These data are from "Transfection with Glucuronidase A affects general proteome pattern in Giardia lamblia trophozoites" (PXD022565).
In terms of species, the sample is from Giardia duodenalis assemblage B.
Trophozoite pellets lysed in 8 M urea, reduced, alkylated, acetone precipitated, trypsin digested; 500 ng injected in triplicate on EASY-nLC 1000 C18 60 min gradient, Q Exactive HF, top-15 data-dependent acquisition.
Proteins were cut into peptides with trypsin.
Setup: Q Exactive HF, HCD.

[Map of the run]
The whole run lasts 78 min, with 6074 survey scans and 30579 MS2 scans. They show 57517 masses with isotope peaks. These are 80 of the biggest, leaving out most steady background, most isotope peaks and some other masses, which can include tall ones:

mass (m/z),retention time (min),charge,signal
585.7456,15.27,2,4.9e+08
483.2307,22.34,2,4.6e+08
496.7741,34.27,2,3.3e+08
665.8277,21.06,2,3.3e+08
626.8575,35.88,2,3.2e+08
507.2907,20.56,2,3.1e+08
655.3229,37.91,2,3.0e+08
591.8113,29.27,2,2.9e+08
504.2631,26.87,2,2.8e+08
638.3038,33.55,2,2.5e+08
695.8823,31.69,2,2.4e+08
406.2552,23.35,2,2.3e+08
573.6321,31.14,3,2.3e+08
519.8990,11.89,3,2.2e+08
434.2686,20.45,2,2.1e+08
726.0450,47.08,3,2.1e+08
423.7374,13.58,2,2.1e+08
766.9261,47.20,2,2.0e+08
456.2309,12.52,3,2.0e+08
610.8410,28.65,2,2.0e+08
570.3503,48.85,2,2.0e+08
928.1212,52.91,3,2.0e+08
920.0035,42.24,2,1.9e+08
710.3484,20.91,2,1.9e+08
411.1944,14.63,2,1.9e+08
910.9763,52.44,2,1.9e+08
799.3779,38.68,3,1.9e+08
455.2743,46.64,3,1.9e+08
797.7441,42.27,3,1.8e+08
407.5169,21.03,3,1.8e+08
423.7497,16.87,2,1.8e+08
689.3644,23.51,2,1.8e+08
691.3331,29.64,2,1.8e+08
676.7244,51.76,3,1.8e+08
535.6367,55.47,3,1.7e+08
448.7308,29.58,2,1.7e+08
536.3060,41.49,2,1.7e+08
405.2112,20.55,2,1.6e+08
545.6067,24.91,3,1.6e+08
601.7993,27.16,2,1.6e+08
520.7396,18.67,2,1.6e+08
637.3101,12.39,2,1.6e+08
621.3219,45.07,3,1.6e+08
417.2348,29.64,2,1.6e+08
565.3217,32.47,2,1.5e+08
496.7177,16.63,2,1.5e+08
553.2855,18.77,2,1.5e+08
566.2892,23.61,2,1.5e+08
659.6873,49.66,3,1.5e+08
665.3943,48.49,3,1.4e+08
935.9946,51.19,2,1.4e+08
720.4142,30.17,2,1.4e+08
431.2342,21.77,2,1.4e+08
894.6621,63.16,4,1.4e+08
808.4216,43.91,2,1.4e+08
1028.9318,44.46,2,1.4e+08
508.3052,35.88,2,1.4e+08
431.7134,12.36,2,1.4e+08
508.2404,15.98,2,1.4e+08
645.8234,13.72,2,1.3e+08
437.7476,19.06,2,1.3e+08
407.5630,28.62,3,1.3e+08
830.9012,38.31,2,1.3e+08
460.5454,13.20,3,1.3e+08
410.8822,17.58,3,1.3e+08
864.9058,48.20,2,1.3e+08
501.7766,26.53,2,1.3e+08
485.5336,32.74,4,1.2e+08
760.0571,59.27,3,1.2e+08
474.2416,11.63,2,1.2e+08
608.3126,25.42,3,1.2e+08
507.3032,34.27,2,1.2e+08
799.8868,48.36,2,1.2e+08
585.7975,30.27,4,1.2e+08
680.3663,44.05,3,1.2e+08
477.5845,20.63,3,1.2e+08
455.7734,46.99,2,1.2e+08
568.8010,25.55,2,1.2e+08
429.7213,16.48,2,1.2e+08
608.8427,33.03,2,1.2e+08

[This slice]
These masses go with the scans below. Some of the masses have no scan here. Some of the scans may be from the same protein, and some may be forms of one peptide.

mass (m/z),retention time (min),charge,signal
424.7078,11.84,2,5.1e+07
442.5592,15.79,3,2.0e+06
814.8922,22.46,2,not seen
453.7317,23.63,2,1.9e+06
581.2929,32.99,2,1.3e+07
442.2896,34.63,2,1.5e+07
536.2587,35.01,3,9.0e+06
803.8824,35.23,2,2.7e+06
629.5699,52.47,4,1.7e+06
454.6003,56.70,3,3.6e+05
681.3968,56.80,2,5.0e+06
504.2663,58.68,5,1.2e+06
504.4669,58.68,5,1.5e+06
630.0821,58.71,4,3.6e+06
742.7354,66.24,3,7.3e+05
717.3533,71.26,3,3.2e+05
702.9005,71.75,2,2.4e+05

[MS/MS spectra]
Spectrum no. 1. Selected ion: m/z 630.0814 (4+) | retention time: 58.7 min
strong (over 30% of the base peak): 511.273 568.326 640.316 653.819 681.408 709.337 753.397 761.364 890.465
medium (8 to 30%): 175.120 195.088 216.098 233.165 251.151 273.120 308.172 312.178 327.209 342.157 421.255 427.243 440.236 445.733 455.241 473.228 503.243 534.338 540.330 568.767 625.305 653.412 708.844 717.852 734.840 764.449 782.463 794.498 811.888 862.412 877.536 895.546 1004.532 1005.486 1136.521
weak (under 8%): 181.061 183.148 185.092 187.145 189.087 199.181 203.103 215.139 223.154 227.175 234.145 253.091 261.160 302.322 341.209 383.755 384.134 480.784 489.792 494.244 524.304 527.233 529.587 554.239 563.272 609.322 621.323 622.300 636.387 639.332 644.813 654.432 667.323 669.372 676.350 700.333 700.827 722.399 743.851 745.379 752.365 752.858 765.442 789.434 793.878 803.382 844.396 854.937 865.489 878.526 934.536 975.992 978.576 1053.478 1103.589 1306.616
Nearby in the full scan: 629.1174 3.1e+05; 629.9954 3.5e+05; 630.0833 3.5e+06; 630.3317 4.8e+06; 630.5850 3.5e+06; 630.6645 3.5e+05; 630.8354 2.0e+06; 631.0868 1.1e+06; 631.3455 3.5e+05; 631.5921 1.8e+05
What it could be:
- LFGHIILTTSQGIMDHIEAQHR	very strong, 99%
Protein: SSU ribosomal protein S8P/S15A (QR46_2705, A0A132NT71)
Annotated peaks: 175.120 y1, 185.092 int TT-H2O, 187.145 int LT-CO, 189.087 int TS, 195.088 int GH, 199.181 int II-CO, 203.103 int TT, 215.139 int LT, 216.098 int SQ, 223.154 int HI-CO, 227.175 int II, 233.165 a2, 251.151 int HI, 253.091 int DH, 261.160 b2, 273.120 int SQG, 308.172 int GHI, 312.178 y2, 341.209 b6 2+, 342.157 int FGH, 384.134 int MDH, 421.255 int GHII, 427.243 a4, 440.236 y3, 445.733 y7 2+, 455.241 b4, 489.792 b9-H2O 2+, 494.244 y4-NH3, 503.243 y8 2+, 511.273 y4, 540.330 a5, 568.326 b5, 568.767 y9 2+, 622.300 y5-H2O, 625.305 y10 2+, 640.316 y5, 644.813 y11-H2O 2+, 653.412 a6, 653.819 y11 2+, 681.408 b6, 708.844 y12-H2O 2+, 709.337 y12-NH3 2+, 717.852 y12 2+, 752.365 y13-H2O 2+, 752.858 y13-NH3 2+, 753.397 y6, 761.364 y13 2+, 794.498 b7, 803.382 y14-NH3 2+, 811.888 y14 2+, 862.412 y15 2+, 877.536 b8-H2O, 890.465 y7, 895.546 b8, 978.576 b9-H2O, 1005.486 y8, 1136.521 y9

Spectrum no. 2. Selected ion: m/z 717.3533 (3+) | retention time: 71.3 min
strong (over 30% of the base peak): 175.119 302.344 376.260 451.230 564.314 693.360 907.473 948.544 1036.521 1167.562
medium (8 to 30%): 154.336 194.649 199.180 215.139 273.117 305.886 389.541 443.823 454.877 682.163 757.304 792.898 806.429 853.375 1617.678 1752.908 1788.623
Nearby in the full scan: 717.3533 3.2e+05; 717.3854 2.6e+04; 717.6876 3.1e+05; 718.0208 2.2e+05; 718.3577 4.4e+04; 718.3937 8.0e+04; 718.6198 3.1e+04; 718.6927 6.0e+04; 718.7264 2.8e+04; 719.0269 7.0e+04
What it could be:
- ENNNIGDLIMETLELFER	very strong, 99%
Protein: Pacrg/ E04F6.2 like protein (QR46_3217, A0A132NRY7)
Annotated peaks: 175.119 y1, 215.139 int TL, 451.230 y3, 564.314 y4, 693.360 y5, 757.304 b7, 806.429 y6, 853.375 b8-NH3, 907.473 y7, 1036.521 y8, 1167.562 y9

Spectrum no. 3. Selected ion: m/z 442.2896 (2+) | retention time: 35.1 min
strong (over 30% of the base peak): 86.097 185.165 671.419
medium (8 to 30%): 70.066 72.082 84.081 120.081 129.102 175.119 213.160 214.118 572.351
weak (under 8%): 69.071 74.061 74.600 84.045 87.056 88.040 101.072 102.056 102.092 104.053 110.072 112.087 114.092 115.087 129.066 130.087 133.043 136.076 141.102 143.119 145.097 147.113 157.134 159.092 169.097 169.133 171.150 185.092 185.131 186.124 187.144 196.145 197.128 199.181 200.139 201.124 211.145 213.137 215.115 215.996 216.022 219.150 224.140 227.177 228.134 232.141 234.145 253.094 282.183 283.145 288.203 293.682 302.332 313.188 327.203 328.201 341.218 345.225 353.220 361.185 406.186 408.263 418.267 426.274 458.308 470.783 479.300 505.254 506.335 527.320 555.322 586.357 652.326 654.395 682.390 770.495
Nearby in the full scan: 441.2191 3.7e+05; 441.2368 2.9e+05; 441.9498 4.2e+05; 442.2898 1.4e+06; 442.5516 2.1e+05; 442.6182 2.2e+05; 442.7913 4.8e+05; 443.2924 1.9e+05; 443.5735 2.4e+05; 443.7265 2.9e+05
What it could be:
- IVVNLIGR	very strong, 99%
Protein: SSU ribosomal protein S8P/S15A (QR46_2705, A0A132NT71)
Annotated peaks: 72.082 imm. V, 86.097 imm. L/I, 87.056 imm. N, 112.087 imm. R-NH3, 175.119 y1, 185.165 a2, 186.124 int VN-CO, 199.181 int LI-CO, 200.139 int NL-CO, 213.160 b2, 214.118 int VN, 215.115 y2-NH3, 227.177 int LI, 228.134 int NL, 232.141 y2, 313.188 int VVN, 327.203 int VNL, 328.201 y3-NH3, 341.218 int NLI, 345.225 y3, 408.263 b4-H2O, 426.274 b4, 458.308 y4, 555.322 y5-NH3, 572.351 y5, 654.395 y6-NH3, 671.419 y6, 770.495 y7

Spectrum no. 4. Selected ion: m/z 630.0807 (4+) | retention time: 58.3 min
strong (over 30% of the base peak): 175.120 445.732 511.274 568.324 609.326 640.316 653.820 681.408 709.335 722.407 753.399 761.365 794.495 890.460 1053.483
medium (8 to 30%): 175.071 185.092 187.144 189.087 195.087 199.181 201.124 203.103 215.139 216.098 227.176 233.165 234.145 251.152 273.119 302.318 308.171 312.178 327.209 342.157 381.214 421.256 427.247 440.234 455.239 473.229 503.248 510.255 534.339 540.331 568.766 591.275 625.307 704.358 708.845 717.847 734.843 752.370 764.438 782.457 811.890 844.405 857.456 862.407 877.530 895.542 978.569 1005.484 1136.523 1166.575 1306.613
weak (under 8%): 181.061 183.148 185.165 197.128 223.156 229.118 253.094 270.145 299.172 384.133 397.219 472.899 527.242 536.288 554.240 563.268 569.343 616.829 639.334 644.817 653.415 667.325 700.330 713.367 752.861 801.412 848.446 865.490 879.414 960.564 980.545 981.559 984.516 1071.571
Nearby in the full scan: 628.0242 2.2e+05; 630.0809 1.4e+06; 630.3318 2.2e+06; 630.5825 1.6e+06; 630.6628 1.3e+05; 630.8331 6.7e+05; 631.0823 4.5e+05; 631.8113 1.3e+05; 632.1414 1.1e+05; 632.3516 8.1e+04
Same precursor as scan 1 and at about the same time. The peaks in common include scan 1's y9, y9 2+, y10 2+, y11 2+, y12 2+, y13 2+, y14 2+ and y15 2+.
What it could be:
- LFGHIILTTSQGIMDHIEAQHR	very strong, 99%
Protein: SSU ribosomal protein S8P/S15A (QR46_2705, A0A132NT71)
Annotated peaks: 175.120 y1, 185.092 int TT-H2O, 187.144 int LT-CO, 189.087 int TS, 195.087 int GH, 197.128 int LT-H2O, 199.181 int II-CO, 203.103 int TT, 215.139 int LT, 216.098 int SQ, 223.156 int HI-CO, 227.176 int II, 233.165 a2, 251.152 int HI, 253.094 int DH, 273.119 int SQG, 299.172 int QGI, 308.171 int GHI, 312.178 y2, 342.157 int FGH, 384.133 int MDH, 421.256 int GHII, 427.247 a4, 440.234 y3, 445.732 y7 2+, 455.239 b4, 503.248 y8 2+, 511.274 y4, 540.331 a5, 568.324 b5, 568.766 y9 2+, 625.307 y10 2+, 640.316 y5, 644.817 y11-H2O 2+, 653.415 a6, 653.820 y11 2+, 681.408 b6, 708.845 y12-H2O 2+, 709.335 y12-NH3 2+, 717.847 y12 2+, 753.399 y6, 761.365 y13 2+, 794.495 b7, 811.890 y14 2+, 862.407 y15 2+, 877.530 b8-H2O, 890.460 y7, 895.542 b8, 978.569 b9-H2O, 1005.484 y8, 1136.523 y9

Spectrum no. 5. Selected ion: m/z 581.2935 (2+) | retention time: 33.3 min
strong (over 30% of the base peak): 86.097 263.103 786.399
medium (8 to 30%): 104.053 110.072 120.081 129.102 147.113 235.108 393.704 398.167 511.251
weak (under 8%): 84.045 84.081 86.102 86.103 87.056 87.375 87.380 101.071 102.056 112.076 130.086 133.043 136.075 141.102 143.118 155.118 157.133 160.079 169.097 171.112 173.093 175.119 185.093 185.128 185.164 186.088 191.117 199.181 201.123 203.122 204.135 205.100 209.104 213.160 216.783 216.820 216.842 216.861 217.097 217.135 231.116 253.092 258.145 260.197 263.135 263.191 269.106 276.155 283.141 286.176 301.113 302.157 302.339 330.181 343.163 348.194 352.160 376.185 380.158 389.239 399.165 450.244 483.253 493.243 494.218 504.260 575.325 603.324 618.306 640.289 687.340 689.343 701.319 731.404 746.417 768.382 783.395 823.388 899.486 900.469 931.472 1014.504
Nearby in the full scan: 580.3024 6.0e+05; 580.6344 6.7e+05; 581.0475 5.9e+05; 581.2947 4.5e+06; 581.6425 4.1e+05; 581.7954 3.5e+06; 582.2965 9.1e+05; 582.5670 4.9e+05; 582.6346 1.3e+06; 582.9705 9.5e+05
What it could be:
- FDIPANDIEK	very strong, 99%
Protein: SSU ribosomal protein S8P/S15A (QR46_2705, A0A132NT71)
Annotated peaks: 84.045 imm. E-H2O, 84.081 imm. K-NH3, 86.097 imm. L/I, 87.056 imm. N, 102.056 imm. E, 120.081 imm. F, 129.102 y1-H2O, 130.086 y1-NH3, 141.102 int PA-CO, 147.113 y1, 169.097 int PA, 186.088 int AN, 235.108 a2, 258.145 y2-H2O, 263.103 b2, 276.155 y2, 283.141 int PAN, 301.113 int AND, 343.163 int NDI, 348.194 a3, 376.185 b3, 389.239 y3, 393.704 y7 2+, 398.167 int PAND, 450.244 y8 2+, 504.260 y4, 511.251 int PANDI, 618.306 y5, 640.289 int PANDIE, 689.343 y6, 768.382 y7-H2O, 786.399 y7, 899.486 y8, 1014.504 y9

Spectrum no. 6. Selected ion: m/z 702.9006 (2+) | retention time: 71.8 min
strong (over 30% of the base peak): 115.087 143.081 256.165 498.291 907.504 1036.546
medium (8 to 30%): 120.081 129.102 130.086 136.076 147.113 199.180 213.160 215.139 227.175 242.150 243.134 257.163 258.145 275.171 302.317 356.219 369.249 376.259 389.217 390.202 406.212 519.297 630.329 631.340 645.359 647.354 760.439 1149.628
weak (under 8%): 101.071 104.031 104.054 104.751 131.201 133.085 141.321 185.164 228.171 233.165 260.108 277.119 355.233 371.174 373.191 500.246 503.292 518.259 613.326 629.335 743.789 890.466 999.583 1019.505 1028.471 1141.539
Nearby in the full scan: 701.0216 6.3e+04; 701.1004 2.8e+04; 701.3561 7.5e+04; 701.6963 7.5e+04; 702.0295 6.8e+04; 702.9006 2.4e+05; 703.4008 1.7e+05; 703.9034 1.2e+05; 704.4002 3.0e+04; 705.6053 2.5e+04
What it could be:
- (+43.01)-VIIEFLQLMQK	strong, 90%
Protein: SSU ribosomal protein S8P/S15A (QR46_2705, A0A132NT71)
Annotated peaks: 101.071 imm. Q, 104.054 imm. M, 115.087 a1, 120.081 imm. F, 129.102 y1-H2O, 130.086 y1-NH3, 143.081 b1, 147.113 y1, 199.180 int II-CO, 215.139 int IE-CO, 227.175 int II, 228.171 a2, 242.150 int LQ, 243.134 int IE, 256.165 b2, 258.145 y2-NH3, 260.108 int MQ, 275.171 y2, 277.119 int EF, 355.233 int LQL, 356.219 int IIE, 369.249 b3, 373.191 int QLM, 389.217 int FLQ, 390.202 int IEF, 406.212 y3, 498.291 b4, 518.259 int EFLQ, 519.297 y4, 630.329 y5-NH3, 645.359 b5, 647.354 y5, 760.439 y6, 907.504 y7, 999.583 b8, 1036.546 y8, 1149.628 y9

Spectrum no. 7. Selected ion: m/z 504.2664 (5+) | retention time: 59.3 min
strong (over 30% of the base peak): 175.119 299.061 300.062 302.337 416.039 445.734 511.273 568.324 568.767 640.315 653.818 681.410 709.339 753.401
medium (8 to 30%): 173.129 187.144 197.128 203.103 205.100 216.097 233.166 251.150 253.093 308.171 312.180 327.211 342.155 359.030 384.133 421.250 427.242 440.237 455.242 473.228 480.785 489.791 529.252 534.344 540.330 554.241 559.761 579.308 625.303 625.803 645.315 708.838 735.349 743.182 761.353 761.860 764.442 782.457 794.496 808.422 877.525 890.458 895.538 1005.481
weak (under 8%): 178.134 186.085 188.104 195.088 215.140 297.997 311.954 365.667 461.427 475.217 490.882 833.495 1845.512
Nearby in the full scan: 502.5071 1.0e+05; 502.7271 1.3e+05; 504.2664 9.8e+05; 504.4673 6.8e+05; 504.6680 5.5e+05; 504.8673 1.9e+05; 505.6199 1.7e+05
Same neutral mass as scan 1, in a different charge state. The peaks in common include scan 1's y5, y6, y7, y7 2+, y8, y9 2+, y10 2+ and y11 2+.
What it could be:
- LFGHIILTTSQGIMDHIEAQHR	very strong, 99%
Protein: SSU ribosomal protein S8P/S15A (QR46_2705, A0A132NT71)
Annotated peaks: 175.119 y1, 186.085 int QG, 187.144 int LT-CO, 188.104 int SQ-CO, 195.088 int GH, 197.128 int LT-H2O, 203.103 int TT, 215.140 int LT, 216.097 int SQ, 233.166 a2, 251.150 int HI, 253.093 int DH, 308.171 int GHI, 312.180 y2, 342.155 int FGH, 384.133 int MDH, 427.242 a4, 440.237 y3, 445.734 y7 2+, 455.242 b4, 489.791 b9-H2O 2+, 511.273 y4, 540.330 a5, 559.761 y9-H2O 2+, 568.324 b5, 568.767 y9 2+, 625.303 y10 2+, 640.315 y5, 645.315 y11-NH3 2+, 653.818 y11 2+, 681.410 b6, 708.838 y12-H2O 2+, 709.339 y12-NH3 2+, 753.401 y6, 794.496 b7, 877.525 b8-H2O, 890.458 y7, 895.538 b8, 1005.481 y8

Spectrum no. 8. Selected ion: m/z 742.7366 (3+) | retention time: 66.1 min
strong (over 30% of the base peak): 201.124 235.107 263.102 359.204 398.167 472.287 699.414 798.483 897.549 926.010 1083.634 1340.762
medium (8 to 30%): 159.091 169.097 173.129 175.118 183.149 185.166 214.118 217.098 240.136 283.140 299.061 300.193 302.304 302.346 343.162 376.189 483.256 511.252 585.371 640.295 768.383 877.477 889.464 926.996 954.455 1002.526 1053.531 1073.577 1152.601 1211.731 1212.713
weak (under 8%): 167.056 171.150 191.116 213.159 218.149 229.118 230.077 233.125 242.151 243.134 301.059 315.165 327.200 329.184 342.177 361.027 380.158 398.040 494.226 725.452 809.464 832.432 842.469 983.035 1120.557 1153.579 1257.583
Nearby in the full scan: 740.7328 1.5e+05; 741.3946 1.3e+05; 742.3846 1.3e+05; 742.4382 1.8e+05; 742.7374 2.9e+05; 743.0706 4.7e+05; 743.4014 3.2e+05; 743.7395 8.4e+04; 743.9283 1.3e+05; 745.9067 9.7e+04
Compared with scan 5, the neutral mass is about 1064.62 Da heavier. The peaks in common include that scan's b2 and b3. Shifted by that mass, divided by the ion's charge: that scan's y1 to 1211.731 (y10 here), y2 to 1340.762 (y11 here), y7 2+ to 926.010 (y16 2+ here).
What it could be:
- FDIPANDIEKWVVNLLPSR	very strong, 99%
Protein: SSU ribosomal protein S8P/S15A (QR46_2705, A0A132NT71)
Annotated peaks: 159.091 imm. W, 169.097 int PA, 175.118 y1, 201.124 int DI-CO, 214.118 int VN, 229.118 int DI, 230.077 int ND, 235.107 a2, 243.134 int IE, 263.102 b2, 283.140 int PAN, 327.200 int VNL, 342.177 y3-NH3, 343.162 int NDI, 359.204 y3, 376.189 b3, 398.167 int PAND, 472.287 y4, 511.252 int PANDI, 585.371 y5, 640.295 int PANDIE, 699.414 y6, 798.483 y7, 877.477 y15 2+, 897.549 y8, 926.010 y16 2+, 983.035 b17 2+, 1083.634 y9, 1211.731 y10, 1340.762 y11

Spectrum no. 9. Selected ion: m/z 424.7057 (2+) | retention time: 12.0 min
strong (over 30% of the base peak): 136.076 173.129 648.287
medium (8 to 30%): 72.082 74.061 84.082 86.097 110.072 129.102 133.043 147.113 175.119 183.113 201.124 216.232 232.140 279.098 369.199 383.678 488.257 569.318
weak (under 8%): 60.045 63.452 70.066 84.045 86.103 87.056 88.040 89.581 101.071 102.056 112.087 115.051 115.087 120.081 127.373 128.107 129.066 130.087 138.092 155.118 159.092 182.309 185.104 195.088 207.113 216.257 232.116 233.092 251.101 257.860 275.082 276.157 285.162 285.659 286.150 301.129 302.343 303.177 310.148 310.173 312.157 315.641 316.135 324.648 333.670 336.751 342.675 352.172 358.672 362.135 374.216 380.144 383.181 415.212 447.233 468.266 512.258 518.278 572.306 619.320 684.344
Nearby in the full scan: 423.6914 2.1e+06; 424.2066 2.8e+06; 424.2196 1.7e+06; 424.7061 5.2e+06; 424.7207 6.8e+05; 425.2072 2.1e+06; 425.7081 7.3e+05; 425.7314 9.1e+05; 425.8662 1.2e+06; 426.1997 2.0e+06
What it could be:
- SIC(+57.02)NAQR	very strong, 99%
Protein: SSU ribosomal protein S8P/S15A (QR46_2705, A0A132NT71)
Annotated peaks: 60.045 a1, 84.045 imm. Q-NH3, 86.097 imm. L/I, 87.056 imm. N, 101.071 imm. Q, 112.087 imm. R-NH3, 133.043 imm. C(cam), 173.129 a2, 175.119 y1, 183.113 b2-H2O, 201.124 b2, 286.150 y2-NH3, 303.177 y2, 316.135 y5-NH3 2+, 324.648 y5 2+, 374.216 y3, 488.257 y4, 648.287 y5

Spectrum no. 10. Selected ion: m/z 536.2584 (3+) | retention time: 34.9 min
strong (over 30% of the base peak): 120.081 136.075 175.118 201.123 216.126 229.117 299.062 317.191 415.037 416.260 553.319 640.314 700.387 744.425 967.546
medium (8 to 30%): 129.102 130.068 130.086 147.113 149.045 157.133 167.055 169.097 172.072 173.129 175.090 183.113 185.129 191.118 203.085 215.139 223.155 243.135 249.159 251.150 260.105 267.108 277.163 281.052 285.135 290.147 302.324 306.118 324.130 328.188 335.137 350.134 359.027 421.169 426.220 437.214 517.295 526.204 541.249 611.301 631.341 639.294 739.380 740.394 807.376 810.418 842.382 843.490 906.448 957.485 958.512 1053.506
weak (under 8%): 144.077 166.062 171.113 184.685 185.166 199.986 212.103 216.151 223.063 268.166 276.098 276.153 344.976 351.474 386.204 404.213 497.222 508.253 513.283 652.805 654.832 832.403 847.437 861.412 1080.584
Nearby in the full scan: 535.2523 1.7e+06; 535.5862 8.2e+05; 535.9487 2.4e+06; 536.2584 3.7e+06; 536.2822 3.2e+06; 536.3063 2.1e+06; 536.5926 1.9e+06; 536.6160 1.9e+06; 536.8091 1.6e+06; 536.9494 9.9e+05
What it could be:
- NGYISDFAVVDNHR	very strong, 99%
Protein: SSU ribosomal protein S8P/S15A (QR46_2705, A0A132NT71)
Annotated peaks: 120.081 imm. F, 136.075 imm. Y, 144.077 a2, 172.072 b2, 175.118 y1, 335.137 b3, 350.134 int SDF, 421.169 int SDFA, 426.220 y3, 541.249 y4, 640.314 y5, 739.380 y6, 810.418 y7, 957.485 y8
Likely co-fragmented peptide: MAGEHLPAVFHVAAR (3+), giving 203.085 b2, 260.105 b3, 317.191 y3, 416.260 y4, 526.204 b5, 553.319 y5, 639.294 b6, 700.387 y6, 807.376 b8, 906.448 b9, 967.546 y9

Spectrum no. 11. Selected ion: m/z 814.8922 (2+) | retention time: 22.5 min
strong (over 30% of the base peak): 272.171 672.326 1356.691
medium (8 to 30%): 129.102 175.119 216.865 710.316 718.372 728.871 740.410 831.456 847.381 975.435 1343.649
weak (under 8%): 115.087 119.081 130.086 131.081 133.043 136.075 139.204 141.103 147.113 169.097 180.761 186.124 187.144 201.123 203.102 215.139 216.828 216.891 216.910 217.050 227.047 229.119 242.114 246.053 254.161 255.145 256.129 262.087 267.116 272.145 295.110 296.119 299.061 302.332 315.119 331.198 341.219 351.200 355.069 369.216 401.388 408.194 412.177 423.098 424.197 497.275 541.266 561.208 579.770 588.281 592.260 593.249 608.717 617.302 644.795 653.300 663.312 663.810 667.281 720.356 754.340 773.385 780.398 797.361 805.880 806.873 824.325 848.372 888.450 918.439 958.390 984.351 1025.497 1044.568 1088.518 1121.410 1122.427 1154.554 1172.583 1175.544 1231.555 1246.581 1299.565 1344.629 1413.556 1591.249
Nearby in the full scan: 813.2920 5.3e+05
What it could be:
- GDIPASIQHGSYNNR	very strong, 99%
Protein: Pacrg/ E04F6.2 like protein (QR46_3217, A0A132NRY7)
Annotated peaks: 136.075 imm. Y, 175.119 y1, 256.129 int PAS, 424.197 y7 2+, 497.275 int PASIQ, 541.266 b6, 579.770 y10-NH3 2+, 588.281 y10 2+, 653.300 y5, 663.312 y12-H2O 2+, 663.810 y12-NH3 2+, 672.326 y12 2+, 710.316 y6, 720.356 y13-NH3 2+, 728.871 y13 2+, 805.880 prec-H2O 2+, 847.381 y7, 975.435 y8, 1088.518 y9, 1175.544 y10, 1246.581 y11, 1343.649 y12

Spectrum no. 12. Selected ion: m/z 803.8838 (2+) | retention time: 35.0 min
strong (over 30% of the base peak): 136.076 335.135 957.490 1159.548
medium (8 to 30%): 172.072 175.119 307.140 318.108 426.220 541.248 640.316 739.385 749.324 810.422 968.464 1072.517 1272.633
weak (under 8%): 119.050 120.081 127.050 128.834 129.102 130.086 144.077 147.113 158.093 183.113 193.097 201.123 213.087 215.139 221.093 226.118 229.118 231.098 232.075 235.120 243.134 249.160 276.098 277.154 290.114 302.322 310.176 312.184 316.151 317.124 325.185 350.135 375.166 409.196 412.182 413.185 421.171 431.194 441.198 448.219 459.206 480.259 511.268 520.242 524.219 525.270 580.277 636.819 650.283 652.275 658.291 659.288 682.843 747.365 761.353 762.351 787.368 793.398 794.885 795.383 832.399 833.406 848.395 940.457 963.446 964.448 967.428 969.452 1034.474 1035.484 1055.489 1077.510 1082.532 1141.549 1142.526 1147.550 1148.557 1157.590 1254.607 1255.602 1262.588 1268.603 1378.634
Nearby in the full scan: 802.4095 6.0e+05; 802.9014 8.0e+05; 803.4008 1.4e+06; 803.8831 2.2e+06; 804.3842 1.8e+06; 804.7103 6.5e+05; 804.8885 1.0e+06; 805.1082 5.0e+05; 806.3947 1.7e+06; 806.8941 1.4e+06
Same neutral mass as scan 10, in a different charge state and at about the same time. The peaks in common include that scan's b3, y1, y3, y4, y5, y6, y7 and y8.
What it could be:
- NGYISDFAVVDNHR	very strong, 99%
Protein: SSU ribosomal protein S8P/S15A (QR46_2705, A0A132NT71)
Annotated peaks: 120.081 imm. F, 136.076 imm. Y, 144.077 a2, 158.093 y1-NH3, 172.072 b2, 175.119 y1, 183.113 int IS-H2O, 193.097 int GY-CO, 201.123 int IS, 221.093 int GY, 249.160 int YI-CO, 277.154 int YI, 307.140 a3, 316.151 int ISD, 317.124 b3-H2O, 318.108 b3-NH3, 335.135 b3, 350.135 int SDF, 409.196 y3-NH3, 421.171 int SDFA, 426.220 y3, 431.194 b4-NH3, 448.219 b4, 524.219 y4-NH3, 541.248 y4, 580.277 y10 2+, 636.819 y11 2+, 640.316 y5, 650.283 b6, 739.385 y6, 793.398 y7-NH3, 794.885 prec-H2O 2+, 795.383 prec-H2O 2+ isotope, 810.422 y7, 940.457 y8-NH3, 957.490 y8, 1055.489 y9-NH3, 1072.517 y9, 1141.549 y10-H2O, 1142.526 y10-NH3, 1159.548 y10, 1255.602 y11-NH3, 1272.633 y11

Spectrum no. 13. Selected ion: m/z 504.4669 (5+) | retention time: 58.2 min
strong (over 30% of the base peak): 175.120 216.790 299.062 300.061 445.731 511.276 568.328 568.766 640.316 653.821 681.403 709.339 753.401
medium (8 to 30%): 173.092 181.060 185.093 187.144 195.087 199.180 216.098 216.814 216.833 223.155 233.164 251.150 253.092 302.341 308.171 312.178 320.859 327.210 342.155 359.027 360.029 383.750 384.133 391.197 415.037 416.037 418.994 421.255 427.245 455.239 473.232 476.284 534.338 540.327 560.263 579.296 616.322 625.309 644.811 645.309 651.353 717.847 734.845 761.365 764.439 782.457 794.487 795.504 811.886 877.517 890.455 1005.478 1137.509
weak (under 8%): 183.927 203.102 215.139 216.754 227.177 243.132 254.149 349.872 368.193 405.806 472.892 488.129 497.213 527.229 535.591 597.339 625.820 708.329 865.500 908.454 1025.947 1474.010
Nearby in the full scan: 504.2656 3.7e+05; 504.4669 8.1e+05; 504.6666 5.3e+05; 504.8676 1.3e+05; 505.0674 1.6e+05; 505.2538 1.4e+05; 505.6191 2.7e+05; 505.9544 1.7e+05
What it could be:
- LFGHIILTTSQGIMDHIEAQHR with an M+1 precursor	very strong, 99%
Protein: SSU ribosomal protein S8P/S15A (QR46_2705, A0A132NT71)
Annotated peaks: 175.120 y1, 185.093 int TT-H2O, 187.144 int LT-CO, 195.087 int GH, 203.102 int TT, 215.139 int LT, 216.098 int SQ, 223.155 int HI-CO, 233.164 a2, 243.132 int IE, 251.150 int HI, 253.092 int DH, 308.171 int GHI, 312.178 y2, 342.155 int FGH, 368.193 y6-H2O 2+, 384.133 int MDH, 421.255 int GHII, 427.245 a4, 445.731 y7 2+, 455.239 b4, 511.276 y4, 540.327 a5, 560.263 y9-NH3 2+, 568.328 b5, 568.766 y9 2+, 597.339 b11-H2O 2+, 625.309 y10 2+, 640.316 y5, 644.811 y11-H2O 2+, 645.309 y11-NH3 2+, 653.821 y11 2+, 681.403 b6, 709.339 y12-NH3 2+, 717.847 y12 2+, 753.401 y6, 761.365 y13 2+, 794.487 b7, 811.886 y14 2+, 877.517 b8-H2O, 890.455 y7, 1005.478 y8

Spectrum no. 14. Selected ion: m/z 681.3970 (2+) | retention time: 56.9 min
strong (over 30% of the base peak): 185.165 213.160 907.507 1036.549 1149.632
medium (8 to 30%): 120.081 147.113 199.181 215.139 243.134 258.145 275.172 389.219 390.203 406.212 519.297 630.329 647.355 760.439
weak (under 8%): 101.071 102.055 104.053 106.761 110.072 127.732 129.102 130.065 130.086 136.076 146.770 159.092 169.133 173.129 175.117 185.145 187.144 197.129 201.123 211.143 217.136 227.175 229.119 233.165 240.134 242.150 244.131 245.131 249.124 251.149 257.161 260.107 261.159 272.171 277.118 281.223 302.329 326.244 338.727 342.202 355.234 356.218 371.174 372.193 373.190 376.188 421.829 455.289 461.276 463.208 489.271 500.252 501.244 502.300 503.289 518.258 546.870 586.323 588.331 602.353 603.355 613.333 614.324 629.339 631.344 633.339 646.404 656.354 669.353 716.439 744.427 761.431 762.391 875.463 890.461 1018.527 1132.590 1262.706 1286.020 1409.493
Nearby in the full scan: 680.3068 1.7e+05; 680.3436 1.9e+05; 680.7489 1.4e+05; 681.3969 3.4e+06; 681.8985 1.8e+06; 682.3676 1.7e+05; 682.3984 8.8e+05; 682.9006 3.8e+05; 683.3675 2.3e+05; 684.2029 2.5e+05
Relative to scan 6, the neutral mass is about 43.01 Da lighter. The peaks in common include that scan's y2, y3, y4, y5, y6, y7, y8 and y9. Shifted by that mass: scan 6's b2 to 213.160, b3 to 326.244, b4 to 455.289, b5 to 602.353.
What it could be:
- VIIEFLQLMQK	very strong, 99%
Protein: SSU ribosomal protein S8P/S15A (QR46_2705, A0A132NT71)
Annotated peaks: 101.071 imm. Q, 102.055 imm. E, 104.053 imm. M, 120.081 imm. F, 129.102 y1-H2O, 130.086 y1-NH3, 147.113 y1, 185.165 a2, 199.181 int II-CO, 213.160 b2, 215.139 int IE-CO, 217.136 int LM-CO, 227.175 int II, 233.165 int FL-CO, 242.150 int LQ, 243.134 int IE, 245.131 int LM, 249.124 int EF-CO, 257.161 y2-H2O, 258.145 y2-NH3, 260.107 int MQ, 261.159 int FL, 275.172 y2, 277.118 int EF, 326.244 b3, 355.234 int LQL, 356.218 int IIE, 372.193 int IEF-H2O, 373.190 int QLM, 389.219 int FLQ, 390.203 int IEF, 406.212 y3, 455.289 b4, 502.300 int FLQL, 503.289 int IIEF, 518.258 int EFLQ, 519.297 y4, 602.353 b5, 630.329 y5-NH3, 647.355 y5, 760.439 y6, 907.507 y7, 1036.549 y8, 1149.632 y9

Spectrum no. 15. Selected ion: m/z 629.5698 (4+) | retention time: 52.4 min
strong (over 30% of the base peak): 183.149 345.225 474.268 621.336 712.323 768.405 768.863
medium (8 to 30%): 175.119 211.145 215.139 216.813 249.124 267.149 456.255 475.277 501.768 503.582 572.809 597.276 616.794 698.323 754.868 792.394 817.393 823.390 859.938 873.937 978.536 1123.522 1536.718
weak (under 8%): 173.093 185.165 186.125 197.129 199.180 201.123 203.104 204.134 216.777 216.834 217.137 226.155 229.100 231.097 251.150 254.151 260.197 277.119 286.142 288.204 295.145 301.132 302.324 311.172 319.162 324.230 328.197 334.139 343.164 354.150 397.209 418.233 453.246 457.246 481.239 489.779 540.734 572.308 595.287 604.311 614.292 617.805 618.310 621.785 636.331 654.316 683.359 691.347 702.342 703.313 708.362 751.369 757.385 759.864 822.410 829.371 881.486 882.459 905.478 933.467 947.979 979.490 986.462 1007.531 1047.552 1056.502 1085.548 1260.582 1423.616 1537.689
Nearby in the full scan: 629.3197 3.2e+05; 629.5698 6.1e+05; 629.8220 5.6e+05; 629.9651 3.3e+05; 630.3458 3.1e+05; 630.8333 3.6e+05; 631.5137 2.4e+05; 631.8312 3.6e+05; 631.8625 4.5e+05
What it could be:
- TELHNLDYHHYLPLFFEGLR with an M+1 precursor	very strong, 99%
Protein: Pacrg/ E04F6.2 like protein (QR46_3217, A0A132NRY7)
Annotated peaks: 175.119 y1, 183.149 int LP-CO, 203.104 a2, 211.145 int LP, 231.097 b2, 249.124 int FE-CO, 251.150 int LH, 267.149 int FF-CO, 277.119 int FE, 288.204 y2, 295.145 int FF, 301.132 int YH, 311.172 y5 2+, 324.230 int LPL, 328.197 y3-NH3, 334.139 int FEG, 343.164 int NLD, 345.225 y3, 453.246 a4, 456.255 y4-H2O, 457.246 y4-NH3, 474.268 y4, 481.239 b4, 489.779 y8 2+, 595.287 b5, 604.311 y5-NH3, 621.336 y5, 621.785 b10-H2O 2+, 691.347 b6-NH3, 703.313 b11-H2O 2+, 708.362 b6, 712.323 b11 2+, 751.369 y6-NH3, 759.864 b12-H2O 2+, 768.405 y6, 768.863 b12 2+, 817.393 b13 2+, 823.390 b7, 873.937 b14 2+, 881.486 y7, 978.536 y8, 986.462 b8, 1123.522 b9, 1260.582 b10, 1423.616 b11, 1536.718 b12

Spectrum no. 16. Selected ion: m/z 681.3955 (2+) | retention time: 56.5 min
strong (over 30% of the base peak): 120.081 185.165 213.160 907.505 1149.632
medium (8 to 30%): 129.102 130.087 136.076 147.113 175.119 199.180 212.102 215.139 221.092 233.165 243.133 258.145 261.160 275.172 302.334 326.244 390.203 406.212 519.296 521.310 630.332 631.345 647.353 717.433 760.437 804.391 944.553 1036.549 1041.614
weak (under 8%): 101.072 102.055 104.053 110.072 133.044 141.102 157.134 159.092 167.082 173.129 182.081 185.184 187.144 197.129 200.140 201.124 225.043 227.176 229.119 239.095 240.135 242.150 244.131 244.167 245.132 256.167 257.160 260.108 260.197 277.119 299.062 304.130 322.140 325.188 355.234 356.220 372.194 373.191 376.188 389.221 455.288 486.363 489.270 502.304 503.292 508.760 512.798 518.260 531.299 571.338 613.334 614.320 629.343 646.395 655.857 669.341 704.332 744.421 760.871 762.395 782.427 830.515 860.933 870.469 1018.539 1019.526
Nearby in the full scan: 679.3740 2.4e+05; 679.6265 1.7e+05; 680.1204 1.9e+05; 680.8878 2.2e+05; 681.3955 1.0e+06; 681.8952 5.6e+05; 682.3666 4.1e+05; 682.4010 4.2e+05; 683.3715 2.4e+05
The same precursor as scan 14 and at about the same time. Recurring here: that scan's y2, y3, y4, y5, y6, y7, y8 and y9.
What it could be:
- VIIEFLQLMQK	very strong, 99%
Protein: SSU ribosomal protein S8P/S15A (QR46_2705, A0A132NT71)
Annotated peaks: 101.072 imm. Q, 102.055 imm. E, 104.053 imm. M, 120.081 imm. F, 129.102 y1-H2O, 130.087 y1-NH3, 147.113 y1, 185.165 a2, 199.180 int II-CO, 213.160 b2, 215.139 int IE-CO, 227.176 int II, 233.165 int FL-CO, 242.150 int LQ, 243.133 int IE, 245.132 int LM, 257.160 y2-H2O, 258.145 y2-NH3, 260.108 int MQ, 261.160 int FL, 275.172 y2, 277.119 int EF, 326.244 b3, 355.234 int LQL, 356.220 int IIE, 372.194 int IEF-H2O, 373.191 int QLM, 389.221 int FLQ, 390.203 int IEF, 406.212 y3, 455.288 b4, 502.304 int FLQL, 518.260 int EFLQ, 519.296 y4, 630.332 y5-NH3, 647.353 y5, 760.437 y6, 907.505 y7, 1018.539 y8-H2O, 1019.526 y8-NH3, 1036.549 y8, 1149.632 y9

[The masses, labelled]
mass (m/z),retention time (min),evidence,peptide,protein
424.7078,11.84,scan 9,SIC(+57.02)NAQR,SSU ribosomal protein S8P/S15A (A0A132NT71)
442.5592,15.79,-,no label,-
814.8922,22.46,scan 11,GDIPASIQHGSYNNR,Pacrg/ E04F6.2 like protein (A0A132NRY7)
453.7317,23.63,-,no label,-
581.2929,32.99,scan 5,FDIPANDIEK,SSU ribosomal protein S8P/S15A (A0A132NT71)
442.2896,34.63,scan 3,IVVNLIGR,SSU ribosomal protein S8P/S15A (A0A132NT71)
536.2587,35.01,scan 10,NGYISDFAVVDNHR,SSU ribosomal protein S8P/S15A (A0A132NT71)
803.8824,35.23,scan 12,NGYISDFAVVDNHR,SSU ribosomal protein S8P/S15A (A0A132NT71)
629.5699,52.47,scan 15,TELHNLDYHHYLPLFFEGLR with an M+1 precursor,Pacrg/ E04F6.2 like protein (A0A132NRY7)
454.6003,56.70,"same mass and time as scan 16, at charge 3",VIIEFLQLMQK,SSU ribosomal protein S8P/S15A (A0A132NT71)
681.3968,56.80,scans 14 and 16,VIIEFLQLMQK,SSU ribosomal protein S8P/S15A (A0A132NT71)
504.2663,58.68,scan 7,LFGHIILTTSQGIMDHIEAQHR,SSU ribosomal protein S8P/S15A (A0A132NT71)
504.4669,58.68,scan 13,LFGHIILTTSQGIMDHIEAQHR with an M+1 precursor,SSU ribosomal protein S8P/S15A (A0A132NT71)
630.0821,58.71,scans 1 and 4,LFGHIILTTSQGIMDHIEAQHR,SSU ribosomal protein S8P/S15A (A0A132NT71)
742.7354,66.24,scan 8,FDIPANDIEKWVVNLLPSR,SSU ribosomal protein S8P/S15A (A0A132NT71)
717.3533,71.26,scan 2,ENNNIGDLIMETLELFER,Pacrg/ E04F6.2 like protein (A0A132NRY7)
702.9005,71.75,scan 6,(+43.01)-VIIEFLQLMQK,SSU ribosomal protein S8P/S15A (A0A132NT71)

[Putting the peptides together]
- Scans 1, 3, 4, 5, 6, 7, 8, 9, 10, 12, 13, 14 and 16: 7 peptides of SSU ribosomal protein S8P/S15A (QR46_2705, A0A132NT71). These scans cover residues 29-35, 49-73, 77-84 and 95-135 of its 146 residues.
- Scans 2, 11 and 15: 3 peptides of Pacrg/ E04F6.2 like protein (QR46_3217, A0A132NRY7). These scans cover residues 61-75, 80-99 and 199-216 of its 238 residues.